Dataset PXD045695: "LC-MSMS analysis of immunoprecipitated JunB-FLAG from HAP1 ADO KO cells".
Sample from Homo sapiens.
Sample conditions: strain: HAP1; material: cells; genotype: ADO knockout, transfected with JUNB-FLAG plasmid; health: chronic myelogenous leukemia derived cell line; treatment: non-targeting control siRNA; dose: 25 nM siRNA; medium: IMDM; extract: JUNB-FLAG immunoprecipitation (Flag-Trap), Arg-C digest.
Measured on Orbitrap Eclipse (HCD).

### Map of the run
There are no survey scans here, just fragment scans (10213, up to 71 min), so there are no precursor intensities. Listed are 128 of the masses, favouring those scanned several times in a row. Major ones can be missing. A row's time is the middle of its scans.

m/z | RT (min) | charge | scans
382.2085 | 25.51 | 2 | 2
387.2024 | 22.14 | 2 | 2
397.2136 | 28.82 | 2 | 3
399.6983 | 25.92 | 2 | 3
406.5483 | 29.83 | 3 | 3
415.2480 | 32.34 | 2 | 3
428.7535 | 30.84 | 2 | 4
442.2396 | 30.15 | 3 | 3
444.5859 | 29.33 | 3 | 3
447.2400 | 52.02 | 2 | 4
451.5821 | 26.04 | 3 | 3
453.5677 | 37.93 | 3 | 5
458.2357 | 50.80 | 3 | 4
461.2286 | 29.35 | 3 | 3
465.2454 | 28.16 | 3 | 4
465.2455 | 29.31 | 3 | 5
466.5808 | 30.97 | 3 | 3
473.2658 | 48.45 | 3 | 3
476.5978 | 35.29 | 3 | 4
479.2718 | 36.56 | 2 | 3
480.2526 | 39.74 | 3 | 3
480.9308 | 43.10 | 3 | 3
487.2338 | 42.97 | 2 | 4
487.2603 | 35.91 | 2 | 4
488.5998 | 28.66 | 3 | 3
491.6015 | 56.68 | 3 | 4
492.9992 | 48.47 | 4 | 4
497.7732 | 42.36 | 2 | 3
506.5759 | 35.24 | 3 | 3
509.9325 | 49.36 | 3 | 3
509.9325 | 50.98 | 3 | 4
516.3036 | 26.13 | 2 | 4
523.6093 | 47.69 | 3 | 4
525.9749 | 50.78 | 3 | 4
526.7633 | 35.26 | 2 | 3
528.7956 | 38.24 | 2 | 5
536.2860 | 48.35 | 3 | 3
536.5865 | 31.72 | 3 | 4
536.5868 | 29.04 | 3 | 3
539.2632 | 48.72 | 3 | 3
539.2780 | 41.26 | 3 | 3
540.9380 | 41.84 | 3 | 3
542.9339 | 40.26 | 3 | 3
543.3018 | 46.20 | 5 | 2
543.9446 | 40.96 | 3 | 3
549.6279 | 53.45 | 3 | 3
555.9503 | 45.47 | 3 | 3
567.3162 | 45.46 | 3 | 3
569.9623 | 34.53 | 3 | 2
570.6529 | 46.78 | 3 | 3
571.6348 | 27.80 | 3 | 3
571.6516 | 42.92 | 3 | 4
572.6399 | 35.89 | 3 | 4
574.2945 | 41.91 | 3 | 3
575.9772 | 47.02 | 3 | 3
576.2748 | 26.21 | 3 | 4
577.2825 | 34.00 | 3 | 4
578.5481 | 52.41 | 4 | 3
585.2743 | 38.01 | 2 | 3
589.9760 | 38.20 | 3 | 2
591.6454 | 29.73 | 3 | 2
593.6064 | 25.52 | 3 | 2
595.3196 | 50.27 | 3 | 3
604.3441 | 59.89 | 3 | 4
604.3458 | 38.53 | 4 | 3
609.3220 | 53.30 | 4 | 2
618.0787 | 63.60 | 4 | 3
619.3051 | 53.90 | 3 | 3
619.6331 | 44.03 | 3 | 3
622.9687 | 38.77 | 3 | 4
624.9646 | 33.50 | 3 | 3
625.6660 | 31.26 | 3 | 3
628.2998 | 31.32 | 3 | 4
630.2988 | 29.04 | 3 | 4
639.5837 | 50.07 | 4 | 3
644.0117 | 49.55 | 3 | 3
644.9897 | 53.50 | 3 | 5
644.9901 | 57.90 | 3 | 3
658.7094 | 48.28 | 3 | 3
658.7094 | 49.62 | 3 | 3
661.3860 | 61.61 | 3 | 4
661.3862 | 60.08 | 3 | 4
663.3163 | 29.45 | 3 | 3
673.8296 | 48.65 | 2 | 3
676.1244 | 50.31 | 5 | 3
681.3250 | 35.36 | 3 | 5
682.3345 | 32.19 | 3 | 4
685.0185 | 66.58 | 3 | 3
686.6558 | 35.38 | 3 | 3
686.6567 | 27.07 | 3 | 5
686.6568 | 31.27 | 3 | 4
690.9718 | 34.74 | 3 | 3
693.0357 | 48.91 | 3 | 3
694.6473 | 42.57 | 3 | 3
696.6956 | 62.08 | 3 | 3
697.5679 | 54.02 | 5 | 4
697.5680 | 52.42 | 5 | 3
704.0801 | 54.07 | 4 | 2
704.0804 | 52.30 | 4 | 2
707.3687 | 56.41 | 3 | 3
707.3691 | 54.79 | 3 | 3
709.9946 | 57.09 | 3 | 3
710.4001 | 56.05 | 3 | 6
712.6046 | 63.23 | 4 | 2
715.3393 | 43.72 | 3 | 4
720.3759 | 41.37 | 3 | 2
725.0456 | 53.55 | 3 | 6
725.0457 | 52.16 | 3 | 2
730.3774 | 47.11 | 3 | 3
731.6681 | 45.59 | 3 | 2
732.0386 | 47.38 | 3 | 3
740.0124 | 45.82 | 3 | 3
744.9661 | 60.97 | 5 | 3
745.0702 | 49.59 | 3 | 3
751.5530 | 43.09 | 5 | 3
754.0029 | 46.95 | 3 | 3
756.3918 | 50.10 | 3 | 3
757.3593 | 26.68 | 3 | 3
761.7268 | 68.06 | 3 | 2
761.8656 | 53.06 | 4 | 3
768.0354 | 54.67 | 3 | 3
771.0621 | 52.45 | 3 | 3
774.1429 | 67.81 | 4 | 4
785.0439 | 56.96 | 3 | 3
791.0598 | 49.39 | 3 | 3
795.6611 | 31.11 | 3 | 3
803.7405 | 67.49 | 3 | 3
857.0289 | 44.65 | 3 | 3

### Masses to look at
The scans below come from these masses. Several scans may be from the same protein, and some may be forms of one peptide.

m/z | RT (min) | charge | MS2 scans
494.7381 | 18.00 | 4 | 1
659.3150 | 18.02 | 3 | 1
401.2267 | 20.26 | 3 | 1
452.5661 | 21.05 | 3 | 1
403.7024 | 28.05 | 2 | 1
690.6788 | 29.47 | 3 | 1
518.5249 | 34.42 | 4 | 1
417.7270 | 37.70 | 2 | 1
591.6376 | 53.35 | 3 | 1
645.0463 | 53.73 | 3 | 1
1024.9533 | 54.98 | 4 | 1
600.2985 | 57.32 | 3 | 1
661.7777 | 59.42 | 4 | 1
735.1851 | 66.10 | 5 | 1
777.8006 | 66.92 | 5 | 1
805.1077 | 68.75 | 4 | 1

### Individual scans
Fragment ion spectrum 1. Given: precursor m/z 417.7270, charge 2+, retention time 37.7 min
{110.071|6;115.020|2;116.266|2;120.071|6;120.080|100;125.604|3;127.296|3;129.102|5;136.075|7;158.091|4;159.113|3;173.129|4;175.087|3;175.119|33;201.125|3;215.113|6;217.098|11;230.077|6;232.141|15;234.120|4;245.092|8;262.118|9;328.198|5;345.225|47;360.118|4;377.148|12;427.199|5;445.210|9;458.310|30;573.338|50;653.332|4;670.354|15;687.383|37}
Identified fragments: imm. F 120.080 | y1-NH3 158.091 | y1 175.119 | y2-NH3 215.113 | internal-ND 230.077 | y2 232.141 | a2 234.120 | b2-NH3 245.092 | b2 262.118 | y3-NH3 328.198 | y3 345.225 | b3-NH3 360.118 | b3 377.148 | y4 458.310 | y5 573.338 | y6-NH3 670.354 | y6 687.383
Possible identities:
1. FNDILGR, 99%
Source protein: Casein kinase II subunit alpha (CSNK2A1, P68400) (or a close relative)

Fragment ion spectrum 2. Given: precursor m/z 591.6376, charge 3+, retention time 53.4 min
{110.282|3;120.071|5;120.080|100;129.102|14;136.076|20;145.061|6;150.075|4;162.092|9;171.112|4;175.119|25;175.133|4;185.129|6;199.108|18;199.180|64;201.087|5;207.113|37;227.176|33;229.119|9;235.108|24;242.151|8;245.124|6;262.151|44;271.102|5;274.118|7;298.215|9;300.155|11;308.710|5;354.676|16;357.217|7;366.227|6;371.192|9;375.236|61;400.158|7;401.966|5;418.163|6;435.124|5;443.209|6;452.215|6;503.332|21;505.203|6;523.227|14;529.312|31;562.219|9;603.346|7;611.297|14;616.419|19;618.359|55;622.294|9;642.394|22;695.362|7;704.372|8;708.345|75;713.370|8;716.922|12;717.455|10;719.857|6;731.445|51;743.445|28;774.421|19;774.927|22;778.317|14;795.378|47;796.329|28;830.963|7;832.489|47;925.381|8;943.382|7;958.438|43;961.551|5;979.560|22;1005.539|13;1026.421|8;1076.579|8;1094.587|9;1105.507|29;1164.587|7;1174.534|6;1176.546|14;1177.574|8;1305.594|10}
Identified fragments: no ion series assigned
Possible identities: no reliable match

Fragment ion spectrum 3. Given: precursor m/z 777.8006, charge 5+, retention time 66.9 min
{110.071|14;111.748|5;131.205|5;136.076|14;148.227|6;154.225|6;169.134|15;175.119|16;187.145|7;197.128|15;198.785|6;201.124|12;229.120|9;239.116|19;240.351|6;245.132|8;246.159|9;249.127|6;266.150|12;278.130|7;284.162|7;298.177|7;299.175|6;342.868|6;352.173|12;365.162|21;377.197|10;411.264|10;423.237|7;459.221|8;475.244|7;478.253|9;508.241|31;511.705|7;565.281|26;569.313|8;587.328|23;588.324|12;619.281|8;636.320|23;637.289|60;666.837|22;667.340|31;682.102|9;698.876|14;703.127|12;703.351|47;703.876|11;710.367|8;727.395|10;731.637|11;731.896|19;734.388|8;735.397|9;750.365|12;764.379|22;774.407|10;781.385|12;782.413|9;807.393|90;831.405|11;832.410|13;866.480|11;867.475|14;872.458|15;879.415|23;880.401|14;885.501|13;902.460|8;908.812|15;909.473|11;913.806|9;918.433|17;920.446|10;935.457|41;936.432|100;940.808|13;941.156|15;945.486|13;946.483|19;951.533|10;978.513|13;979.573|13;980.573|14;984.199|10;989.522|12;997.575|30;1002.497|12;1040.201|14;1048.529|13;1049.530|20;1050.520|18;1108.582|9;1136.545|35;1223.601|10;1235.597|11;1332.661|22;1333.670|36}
Identified fragments: imm. H 110.071 | y1 175.119 | b2 239.116 | y2 246.159 | internal-LQG 299.175 | y3 377.197 | b4 423.237 | y8-H2O^2 459.221 | y4 508.241 | y5-H2O 619.281 | y5 637.289 | b14-H2O^2 731.896 | y6 750.365 | prec-NH3^5 774.407 | b8 781.385 | y7 807.393 | b24^3 908.812 | y8-NH3 918.433 | y8 935.457 | b25^3 946.483 | b26^3 984.199 | y9 1048.529
Possible identities:
1. HTIASGVDC[Carbamidomethyl]GLLKQMKELEQEKEVLLQGLEMMAR, 90%
Source protein: Suppressor APC domain-containing protein 2 (SAPCD2, Q86UD0)

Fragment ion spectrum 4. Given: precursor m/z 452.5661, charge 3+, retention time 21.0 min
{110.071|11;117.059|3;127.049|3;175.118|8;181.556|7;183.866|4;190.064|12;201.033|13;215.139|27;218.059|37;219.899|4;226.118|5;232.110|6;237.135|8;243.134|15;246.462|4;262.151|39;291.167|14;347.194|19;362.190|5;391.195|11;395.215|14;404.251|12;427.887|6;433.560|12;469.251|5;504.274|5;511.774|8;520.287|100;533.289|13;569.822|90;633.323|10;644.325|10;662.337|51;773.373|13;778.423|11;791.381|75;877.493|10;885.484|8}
Identified fragments: imm. H 110.071 | y1 175.118 | a2 190.064 | internal-EI-CO 215.139 | b2 218.059 | internal-VH 237.135 | internal-EI 243.134 | y2 262.151 | y8^3 347.194 | b6^2 362.190 | y3 391.195 | y6^2 395.215 | y10^3 433.560 | y4 504.274 | y8-NH3^2 511.774 | y8^2 520.287 | y9^2 569.822 | y5 633.323 | y7-NH3 885.484
Possible identities:
1. GC[Carbamidomethyl]VHLREIESR, 99%
Source protein: Suppressor APC domain-containing protein 2 (SAPCD2, Q86UD0)

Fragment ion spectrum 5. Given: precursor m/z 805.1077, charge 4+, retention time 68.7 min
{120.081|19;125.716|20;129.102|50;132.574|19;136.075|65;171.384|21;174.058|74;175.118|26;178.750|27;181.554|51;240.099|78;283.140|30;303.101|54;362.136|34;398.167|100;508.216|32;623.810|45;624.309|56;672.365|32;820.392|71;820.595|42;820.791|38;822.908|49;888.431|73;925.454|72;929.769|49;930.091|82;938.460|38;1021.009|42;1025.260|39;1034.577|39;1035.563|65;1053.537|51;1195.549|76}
Identified fragments: imm. F 120.081 | imm. Y 136.075 | b1 174.058 | y1 175.118 | internal-QPG 283.140 | b2 303.101 | internal-PGQD 398.167 | y13^2 822.908 | y14^2 888.431 | y7 925.454 | y24^3 929.769 | y8 1053.537 | y20^2 1195.549
Possible identities:
1. [Acetyl]-MEQPGQDPTSDDVMDSFLEKFQSQPYR, 90%
Source protein: Tetratricopeptide repeat protein 4 (TTC4, O95801)

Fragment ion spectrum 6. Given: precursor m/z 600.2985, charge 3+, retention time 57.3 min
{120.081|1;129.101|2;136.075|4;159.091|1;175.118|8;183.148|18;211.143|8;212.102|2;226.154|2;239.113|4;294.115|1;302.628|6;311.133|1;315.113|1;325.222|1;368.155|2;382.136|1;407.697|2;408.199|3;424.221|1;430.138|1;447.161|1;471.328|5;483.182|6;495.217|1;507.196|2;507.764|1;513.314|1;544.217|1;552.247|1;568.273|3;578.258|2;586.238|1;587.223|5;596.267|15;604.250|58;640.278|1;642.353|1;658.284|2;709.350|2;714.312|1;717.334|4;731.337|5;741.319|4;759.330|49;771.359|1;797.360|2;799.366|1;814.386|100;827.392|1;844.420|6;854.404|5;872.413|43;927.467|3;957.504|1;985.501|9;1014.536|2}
Identified fragments: imm. Y 136.075 | y1 175.118 | internal-IP-CO 183.148 | internal-IP 211.143 | internal-PN 212.102 | b2 239.113 | y5-NH3^2 294.115 | y5^2 302.628 | internal-PNC 315.113 | b3 368.155 | internal-HED 382.136 | y7^2 407.697 | internal-PNCD 430.138 | b4 483.182 | internal-HEDL 495.217 | y4 507.196 | a5 568.273 | b5-H2O 578.258 | y5-H2O 586.238 | y5-NH3 587.223 | b5 596.267 | y5 604.250 | internal-PIPNCD 640.278 | y6 717.334 | a6 731.337 | b6-H2O 741.319 | b6 759.330 | y7-NH3 797.360 | y7 814.386 | a7 844.420 | b7-H2O 854.404 | b7 872.413 | y8 927.467 | a8 957.504 | b8 985.501
Possible identities:
1. THEDLYIIPIPNCDR, 99%
Source protein: Insulin-like growth factor-binding protein 4 (IGFBP4, P22692)

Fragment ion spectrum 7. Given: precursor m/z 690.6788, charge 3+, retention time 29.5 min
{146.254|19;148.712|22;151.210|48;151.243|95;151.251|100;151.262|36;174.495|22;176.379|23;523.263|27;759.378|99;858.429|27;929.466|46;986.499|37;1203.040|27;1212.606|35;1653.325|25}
Identified fragments: y8 759.378 | y9 858.429 | b9 929.466 | b10 986.499 | b12 1212.606
Possible identities:
1. SAASREDLVGPEVGASPQSGR, 60%
Source protein: Ras-specific guanine nucleotide-releasing factor RalGPS2 (RALGPS2, Q86X27), if the peptide is right

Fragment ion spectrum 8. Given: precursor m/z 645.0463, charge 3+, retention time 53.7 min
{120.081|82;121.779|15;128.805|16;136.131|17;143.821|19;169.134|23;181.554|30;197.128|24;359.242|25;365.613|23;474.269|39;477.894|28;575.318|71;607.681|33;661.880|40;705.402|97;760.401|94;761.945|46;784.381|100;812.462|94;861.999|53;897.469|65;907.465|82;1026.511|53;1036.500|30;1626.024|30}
Identified fragments: y3 359.242 | y13^2 661.880 | y14^2 705.402 | y15^2 761.945 | y16^2 812.462 | y17^2 861.999
Possible identities:
1. LPVTLSSAGPVAPRDLIAR, 90%
Source protein: Paladin (PALD1, Q9ULE6)
Likely interfering peptide: IQHGSGFGIEFNATDALR, charge 3, m/z 644.99; its peaks: y4 474.269 | y5 575.318 | y7 760.401 | b8 784.381 | y8 907.465 | b10 1026.511

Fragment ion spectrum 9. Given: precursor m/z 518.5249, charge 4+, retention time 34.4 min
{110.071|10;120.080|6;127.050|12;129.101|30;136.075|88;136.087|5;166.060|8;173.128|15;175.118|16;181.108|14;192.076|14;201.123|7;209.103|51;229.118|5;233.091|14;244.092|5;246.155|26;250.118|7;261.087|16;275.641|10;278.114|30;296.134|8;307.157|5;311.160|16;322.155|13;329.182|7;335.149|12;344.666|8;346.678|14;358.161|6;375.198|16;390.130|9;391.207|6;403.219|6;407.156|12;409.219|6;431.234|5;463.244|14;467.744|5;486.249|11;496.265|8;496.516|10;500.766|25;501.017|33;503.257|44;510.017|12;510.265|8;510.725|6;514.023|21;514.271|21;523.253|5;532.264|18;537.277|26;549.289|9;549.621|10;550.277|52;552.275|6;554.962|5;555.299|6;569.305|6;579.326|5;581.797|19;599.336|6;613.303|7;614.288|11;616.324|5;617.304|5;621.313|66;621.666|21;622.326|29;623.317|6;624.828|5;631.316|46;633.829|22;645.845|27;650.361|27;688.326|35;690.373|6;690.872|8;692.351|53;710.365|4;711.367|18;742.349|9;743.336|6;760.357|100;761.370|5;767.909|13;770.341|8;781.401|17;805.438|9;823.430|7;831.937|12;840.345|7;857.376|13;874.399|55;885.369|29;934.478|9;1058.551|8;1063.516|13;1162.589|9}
Identified fragments: imm. H 110.071 | internal-SI-CO 173.128 | y1 175.118 | a2 181.108 | internal-SI 201.123 | b2 209.103 | internal-VE 229.118 | y4^2 275.641 | b3 296.134 | y5^2 311.160 | internal-SIQ 329.182 | y2 335.149 | y6^2 346.678 | internal-VEE 358.161 | b7^2 391.207 | y7^2 403.219 | b4 409.219 | y3 463.244 | y8^2 467.744 | y17^4 500.766 | y17^4 13C 501.017 | prec-H2O^4 514.023 | prec-NH3^4 514.271 | y9-H2O^2 523.253 | y9^2 532.264 | b5 537.277 | y4 550.277 | y14^3 554.962 | y14^3 13C 555.299 | b10^2 569.305 | y10^2 581.797 | y5 621.313 | y16^3 621.666 | b11-H2O^2 624.828 | b11^2 633.829 | y11^2 645.845 | b6 650.361 | b12^2 690.373 | b12^2 13C 690.872 | y6 692.351 | y12^2 711.367 | y13^2 767.909 | b7 781.401 | y7 805.438 | y14-NH3^2 823.430 | y14^2 831.937 | y8 934.478 | y9 1063.516 | y10 1162.589
Possible identities:
1. AHSIQIMKVEEIAASKC[Carbamidomethyl]R, 99%
Source protein: Large ribosomal subunit protein eL20 (RPL18A, Q02543)

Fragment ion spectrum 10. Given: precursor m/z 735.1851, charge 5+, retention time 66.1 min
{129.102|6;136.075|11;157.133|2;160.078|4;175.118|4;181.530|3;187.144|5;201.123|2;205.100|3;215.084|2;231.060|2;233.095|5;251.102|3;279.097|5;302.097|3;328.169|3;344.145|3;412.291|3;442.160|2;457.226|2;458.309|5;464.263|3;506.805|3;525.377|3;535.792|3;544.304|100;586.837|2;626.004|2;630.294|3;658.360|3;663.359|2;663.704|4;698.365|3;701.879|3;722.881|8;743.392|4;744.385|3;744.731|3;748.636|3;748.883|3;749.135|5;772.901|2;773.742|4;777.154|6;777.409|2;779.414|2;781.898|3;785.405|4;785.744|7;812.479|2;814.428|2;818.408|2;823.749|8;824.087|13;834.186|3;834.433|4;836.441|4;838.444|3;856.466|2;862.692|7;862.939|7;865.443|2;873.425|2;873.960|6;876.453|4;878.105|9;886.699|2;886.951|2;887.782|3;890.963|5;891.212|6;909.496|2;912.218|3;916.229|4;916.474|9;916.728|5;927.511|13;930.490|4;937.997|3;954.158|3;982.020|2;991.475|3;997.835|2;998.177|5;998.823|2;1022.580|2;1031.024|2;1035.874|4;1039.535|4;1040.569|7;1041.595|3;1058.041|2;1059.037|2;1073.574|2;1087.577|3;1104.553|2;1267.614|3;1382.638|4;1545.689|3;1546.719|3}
Identified fragments: imm. Y 136.075 | a2 157.133 | y1 175.118 | internal-YD-CO 251.102 | internal-YD 279.097 | b4 412.291 | internal-YDY 442.160 | y4 458.309 | b9^2 464.263 | b5 525.377 | y9-NH3^2 535.792 | y9^2 544.304 | internal-PRFND 630.294 | y11^2 658.360 | y12^2 722.881 | b19^3 743.392 | y13^2 779.414 | y19^3 785.405 | y19^3 13C 785.744 | b8 812.479 | y20^3 823.749 | b21^3 824.087 | y7 834.433 | y14^2 836.441 | y21^3 878.105 | b9-H2O 909.496 | b9 927.511 | y23^3 954.158 | y16^2 982.020 | b10-H2O 1022.580 | y17-NH3^2 1031.024 | y17^2 1039.535 | b18^2 1058.041 | y18-NH3^2 1087.577
Possible identities:
1. IAKVLGTEDLYDYIDKYNIELDPRFNDILGR, 99%
Source protein: Casein kinase II subunit alpha (CSNK2A1, P68400)

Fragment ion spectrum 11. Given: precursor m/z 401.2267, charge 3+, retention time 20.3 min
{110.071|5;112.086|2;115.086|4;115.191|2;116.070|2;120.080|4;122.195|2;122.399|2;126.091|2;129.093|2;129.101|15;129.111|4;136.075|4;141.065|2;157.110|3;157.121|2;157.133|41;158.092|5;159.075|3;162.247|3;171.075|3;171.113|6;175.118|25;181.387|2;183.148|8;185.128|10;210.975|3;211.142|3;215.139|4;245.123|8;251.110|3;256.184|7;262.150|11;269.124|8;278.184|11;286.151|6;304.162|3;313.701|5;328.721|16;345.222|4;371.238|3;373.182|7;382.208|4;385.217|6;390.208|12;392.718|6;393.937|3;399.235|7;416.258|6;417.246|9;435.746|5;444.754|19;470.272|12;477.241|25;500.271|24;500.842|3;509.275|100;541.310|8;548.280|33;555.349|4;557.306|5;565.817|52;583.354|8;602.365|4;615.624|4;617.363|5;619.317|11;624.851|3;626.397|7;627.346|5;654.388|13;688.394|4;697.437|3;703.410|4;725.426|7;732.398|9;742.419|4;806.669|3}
Identified fragments: imm. R-NH3 112.086 | internal-AS-H2O 141.065 | a2 157.133 | y1-NH3 158.092 | internal-AS 159.075 | y1 175.118 | b2 185.128 | y2-NH3 245.123 | y2 262.150 | internal-ER 286.151 | y3-NH3 373.182 | y3 390.208 | internal-LER 399.235 | y8-H2O^2 435.746 | y8^2 444.754 | b4 470.272 | y4 477.241 | y9-H2O^2 500.271 | y9^2 509.275 | y5 548.280 | y10-NH3^2 557.306 | y10^2 565.817 | b5 583.354 | y6 619.317 | a6 626.397 | b6 654.388 | a7 697.437 | b7 725.426 | y7 732.398
Possible identities:
1. ALERLAASQSR, 99%
Source protein: Insulin-like growth factor-binding protein 4 (IGFBP4, P22692)

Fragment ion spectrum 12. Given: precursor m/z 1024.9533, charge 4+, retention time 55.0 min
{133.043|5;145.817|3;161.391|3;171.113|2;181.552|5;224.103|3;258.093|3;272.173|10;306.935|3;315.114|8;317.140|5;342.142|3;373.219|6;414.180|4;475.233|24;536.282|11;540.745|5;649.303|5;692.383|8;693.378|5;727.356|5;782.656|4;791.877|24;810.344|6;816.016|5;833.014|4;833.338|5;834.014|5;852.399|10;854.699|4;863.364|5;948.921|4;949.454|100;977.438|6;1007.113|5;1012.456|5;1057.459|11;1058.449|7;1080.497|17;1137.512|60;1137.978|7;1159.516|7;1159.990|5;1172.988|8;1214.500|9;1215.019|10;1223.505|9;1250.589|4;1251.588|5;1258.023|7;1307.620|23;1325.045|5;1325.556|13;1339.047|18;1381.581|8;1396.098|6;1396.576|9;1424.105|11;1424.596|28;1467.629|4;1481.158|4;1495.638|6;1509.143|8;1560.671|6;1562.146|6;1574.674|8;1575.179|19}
Identified fragments: a1 133.043 | internal-LG 171.113 | internal-PC[Carbamidomethyl] 258.093 | y2 272.173 | internal-PGC[Carbamidomethyl] 315.114 | b2 317.140 | y3 373.219 | b7^2 414.180 | y8^2 475.233 | y4 536.282 | y9^2 540.745 | b11^2 649.303 | y6 692.383 | b12^2 727.356 | b13^2 791.877 | b7-NH3 810.344 | b21^3 816.016 | y7 852.399 | b16^2 948.921 | y8 949.454 | b17^2 977.438 | b18^2 1057.459 | y9 1080.497 | y10 1137.512 | b20^2 1172.988 | b21-H2O^2 1214.500 | b21-NH3^2 1215.019 | b21^2 1223.505 | y11 1250.589 | y11 13C 1251.588 | y23^2 1258.023 | y12 1307.620 | b23^2 1339.047 | b25^2 1424.105 | b25^2 13C 1424.596 | b27^2 1509.143 | b28^2 1574.674 | b28^2 13C 1575.179
Possible identities:
1. C[Carbamidomethyl]RPPVGC[Carbamidomethyl]EELVREPGC[Carbamidomethyl]GC[Carbamidomethyl]C[Carbamidomethyl]ATC[Carbamidomethyl]ALGLGMPC[Carbamidomethyl]GVYTPR, 99%
Source protein: Insulin-like growth factor-binding protein 4 (IGFBP4, P22692)

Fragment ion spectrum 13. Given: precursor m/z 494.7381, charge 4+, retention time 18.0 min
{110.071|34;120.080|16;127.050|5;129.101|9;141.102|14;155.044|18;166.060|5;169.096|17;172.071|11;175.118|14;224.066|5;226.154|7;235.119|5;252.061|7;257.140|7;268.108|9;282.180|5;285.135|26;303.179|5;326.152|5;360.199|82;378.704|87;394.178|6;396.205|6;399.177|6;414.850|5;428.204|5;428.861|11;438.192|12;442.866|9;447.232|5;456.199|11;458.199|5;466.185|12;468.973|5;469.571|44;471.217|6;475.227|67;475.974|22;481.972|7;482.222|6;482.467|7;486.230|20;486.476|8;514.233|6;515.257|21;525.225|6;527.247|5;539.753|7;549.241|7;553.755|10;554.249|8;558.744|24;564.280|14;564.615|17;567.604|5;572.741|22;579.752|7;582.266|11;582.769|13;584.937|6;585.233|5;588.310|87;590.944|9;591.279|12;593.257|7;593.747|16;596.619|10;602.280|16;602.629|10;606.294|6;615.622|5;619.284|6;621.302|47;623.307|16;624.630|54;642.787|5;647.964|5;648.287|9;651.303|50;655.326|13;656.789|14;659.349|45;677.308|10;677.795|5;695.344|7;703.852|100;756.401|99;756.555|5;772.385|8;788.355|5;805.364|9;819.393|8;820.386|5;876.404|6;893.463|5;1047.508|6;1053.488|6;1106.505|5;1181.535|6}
Identified fragments: imm. H 110.071 | imm. F 120.080 | internal-PA-CO 141.102 | b2-NH3 155.044 | internal-PA 169.096 | b2 172.071 | y1 175.118 | internal-PK 226.154 | internal-HP 235.119 | internal-FH-CO 257.140 | b3-H2O 268.108 | internal-PAL 282.180 | internal-FH 285.135 | y2 303.179 | y3 360.199 | y7^2 378.704 | internal-NFH 399.177 | y8^2 447.232 | internal-GNFH 456.199 | y4-NH3 458.199 | internal-C[Carbamidomethyl]HPA 466.185 | y12^3 469.571 | y4 475.227 | y13^3 515.257 | y9^2 527.247 | internal-KQC[Carbamidomethyl]H 554.249 | y14^3 564.280 | y14^3 13C 564.615 | y10-H2O^2 582.266 | y10-NH3^2 582.769 | y5 588.310 | y10^2 591.279 | y16^3 621.302 | internal-PKQC[Carbamidomethyl]H 651.303 | y11^2 655.326 | y6 659.349 | y12-NH3^2 695.344 | y12^2 703.852 | y7 756.401 | y13^2 772.385 | y8 893.463 | y9 1053.488
Possible identities:
1. NGNFHPKQC[Carbamidomethyl]HPALDGQR, 99%
Source protein: Insulin-like growth factor-binding protein 4 (IGFBP4, P22692)

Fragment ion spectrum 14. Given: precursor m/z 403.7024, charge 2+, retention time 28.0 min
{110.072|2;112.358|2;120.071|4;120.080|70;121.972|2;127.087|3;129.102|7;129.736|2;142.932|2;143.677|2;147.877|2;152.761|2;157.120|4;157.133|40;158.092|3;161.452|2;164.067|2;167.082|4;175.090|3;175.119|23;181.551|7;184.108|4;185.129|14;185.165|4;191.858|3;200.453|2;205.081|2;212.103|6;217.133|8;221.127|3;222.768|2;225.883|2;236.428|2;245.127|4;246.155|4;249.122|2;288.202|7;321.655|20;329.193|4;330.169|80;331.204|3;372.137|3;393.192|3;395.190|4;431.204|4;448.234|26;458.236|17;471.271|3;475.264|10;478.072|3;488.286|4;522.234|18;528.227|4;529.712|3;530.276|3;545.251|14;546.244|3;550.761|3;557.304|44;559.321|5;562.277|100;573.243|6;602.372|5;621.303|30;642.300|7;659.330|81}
Identified fragments: no ion series assigned
Possible identities: no confident match

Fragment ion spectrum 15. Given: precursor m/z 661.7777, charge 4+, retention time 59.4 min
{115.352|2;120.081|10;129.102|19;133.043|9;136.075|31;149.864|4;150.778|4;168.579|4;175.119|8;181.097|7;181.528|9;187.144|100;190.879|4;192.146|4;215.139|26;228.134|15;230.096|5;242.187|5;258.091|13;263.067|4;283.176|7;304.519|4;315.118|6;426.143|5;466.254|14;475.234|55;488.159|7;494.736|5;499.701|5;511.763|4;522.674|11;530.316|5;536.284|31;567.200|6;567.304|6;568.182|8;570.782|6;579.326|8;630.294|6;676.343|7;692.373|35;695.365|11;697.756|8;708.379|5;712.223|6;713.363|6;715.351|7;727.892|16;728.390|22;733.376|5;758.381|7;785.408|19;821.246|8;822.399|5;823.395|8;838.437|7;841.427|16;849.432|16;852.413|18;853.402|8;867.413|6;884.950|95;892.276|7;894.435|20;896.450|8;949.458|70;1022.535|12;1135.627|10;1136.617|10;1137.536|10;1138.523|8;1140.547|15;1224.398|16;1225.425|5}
Compared with scan 12, this peptide measures about 1452.70 Da lighter. Shared peaks include that scan's y4, y6, y7, y8, y8^2 and y10.
Identified fragments: imm. C(cam) 133.043 | imm. Y 136.075 | y1 175.119 | internal-GLG 228.134 | b4-H2O 426.143 | y8^2 475.234 | y4 536.284 | y6 692.373 | b7 821.246 | y7 852.413 | b8 892.276 | y8 949.458 | y10 1137.536 | b11 1224.398
Possible identities:
1. EPGC[Carbamidomethyl]GC[Carbamidomethyl]C[Carbamidomethyl]ATC[Carbamidomethyl]ALGLGMPC[Carbamidomethyl]GVYTPR, 90%
Source protein: Insulin-like growth factor-binding protein 4 (IGFBP4, P22692)
Likely interfering peptide: TIAQDYGVLKADEGISFR, charge 3, m/z 661.68; its peaks: b2 215.139 | y5 579.326 | y7 823.395 | y8 894.435 | y9 1022.535

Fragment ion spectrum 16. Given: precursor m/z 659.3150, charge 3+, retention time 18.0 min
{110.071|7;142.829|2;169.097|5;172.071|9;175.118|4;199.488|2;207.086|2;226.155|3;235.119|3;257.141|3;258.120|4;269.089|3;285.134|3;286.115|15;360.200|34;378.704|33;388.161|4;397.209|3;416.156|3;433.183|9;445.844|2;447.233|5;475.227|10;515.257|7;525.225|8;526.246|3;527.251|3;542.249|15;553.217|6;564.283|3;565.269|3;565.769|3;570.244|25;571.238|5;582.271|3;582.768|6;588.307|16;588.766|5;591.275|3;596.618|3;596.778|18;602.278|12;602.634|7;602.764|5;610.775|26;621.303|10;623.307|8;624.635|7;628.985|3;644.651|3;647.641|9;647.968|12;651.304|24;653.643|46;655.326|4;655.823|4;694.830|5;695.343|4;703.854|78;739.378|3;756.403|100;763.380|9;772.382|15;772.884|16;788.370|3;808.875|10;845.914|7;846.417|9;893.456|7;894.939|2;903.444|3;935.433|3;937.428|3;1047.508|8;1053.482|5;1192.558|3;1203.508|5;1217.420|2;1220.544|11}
Same neutral mass as scan 13, at another charge and at about the same time. The peaks in common include that scan's y9, y9^2, y10^2, y11^2, y12^2, y13^2, y14^3 and y16^3.
Identified fragments: imm. H 110.071 | internal-PA 169.097 | b2 172.071 | y1 175.118 | internal-PK 226.155 | internal-HP 235.119 | internal-FH-CO 257.141 | a3 258.120 | b3-NH3 269.089 | internal-FH 285.134 | b3 286.115 | y3 360.200 | y7^2 378.704 | internal-PALD 397.209 | b4-NH3 416.156 | b4 433.183 | y8^2 447.233 | y4 475.227 | y9^2 527.251 | b9^2 542.249 | b5-NH3 553.217 | y14^3 564.283 | b5 570.244 | y10-H2O^2 582.271 | y10-NH3^2 582.768 | y5 588.307 | y10^2 591.275 | b10^2 610.775 | y16^3 621.303 | internal-PKQC[Carbamidomethyl]H 651.304 | prec-NH3^3 653.643 | y11^2 655.326 | y11^2 13C 655.823 | b12^2 694.830 | y12-NH3^2 695.343 | y12^2 703.854 | y7-NH3 739.378 | y7 756.403 | y13-H2O^2 763.380 | y13^2 772.382 | y13^2 13C 772.884 | b14^2 808.875 | y14^2 845.914 | y14^2 13C 846.417 | y8 893.456 | y9 1053.482 | b10-NH3 1203.508 | b10 1220.544
Possible identities:
1. NGNFHPKQC[Carbamidomethyl]HPALDGQR, 99%
Source protein: Insulin-like growth factor-binding protein 4 (IGFBP4, P22692)

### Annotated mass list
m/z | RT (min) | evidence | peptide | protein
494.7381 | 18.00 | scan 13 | NGNFHPKQC[Carbamidomethyl]HPALDGQR | IGFBP4
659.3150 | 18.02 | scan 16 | NGNFHPKQC[Carbamidomethyl]HPALDGQR | IGFBP4
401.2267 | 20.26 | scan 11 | ALERLAASQSR | IGFBP4
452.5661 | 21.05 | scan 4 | GC[Carbamidomethyl]VHLREIESR | SAPCD2
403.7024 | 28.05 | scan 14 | unknown | -
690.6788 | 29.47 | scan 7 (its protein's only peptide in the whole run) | SAASREDLVGPEVGASPQSGR (uncertain) | RALGPS2, if the peptide is right (rests on one peptide)
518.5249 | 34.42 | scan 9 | AHSIQIMKVEEIAASKC[Carbamidomethyl]R | RPL18A
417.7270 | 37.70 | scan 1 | FNDILGR | CSNK2A1 (or a close relative)
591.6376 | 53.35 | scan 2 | unknown | -
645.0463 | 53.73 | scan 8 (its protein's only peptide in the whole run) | LPVTLSSAGPVAPRDLIAR | PALD1 (rests on one peptide)
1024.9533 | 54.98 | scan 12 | C[Carbamidomethyl]RPPVGC[Carbamidomethyl]EELVREPGC[Carbamidomethyl]GC[Carbamidomethyl]C[Carbamidomethyl]ATC[Carbamidomethyl]ALGLGMPC[Carbamidomethyl]GVYTPR | IGFBP4
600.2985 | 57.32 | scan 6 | THEDLYIIPIPNCDR | IGFBP4
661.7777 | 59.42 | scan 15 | EPGC[Carbamidomethyl]GC[Carbamidomethyl]C[Carbamidomethyl]ATC[Carbamidomethyl]ALGLGMPC[Carbamidomethyl]GVYTPR | IGFBP4
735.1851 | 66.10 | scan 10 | IAKVLGTEDLYDYIDKYNIELDPRFNDILGR | CSNK2A1
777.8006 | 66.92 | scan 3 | HTIASGVDC[Carbamidomethyl]GLLKQMKELEQEKEVLLQGLEMMAR | SAPCD2
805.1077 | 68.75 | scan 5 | [Acetyl]-MEQPGQDPTSDDVMDSFLEKFQSQPYR | TTC4

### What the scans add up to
- Scans 1 and 10: 2 peptides of Casein kinase II subunit alpha (CSNK2A1, P68400). These scans cover residues 245-275 of its 391 residues. 1 of the peptides could also come from a close relative.
- Scans 3 and 4: 2 peptides of Suppressor APC domain-containing protein 2 (SAPCD2, Q86UD0). These scans cover residues 45-55 and 218-251 of its 394 residues.
- Scans 6, 11, 12, 13, 15 and 16: 5 peptides of Insulin-like growth factor-binding protein 4 (IGFBP4, P22692). These scans cover residues 38-73 and 181-223 of its 258 residues.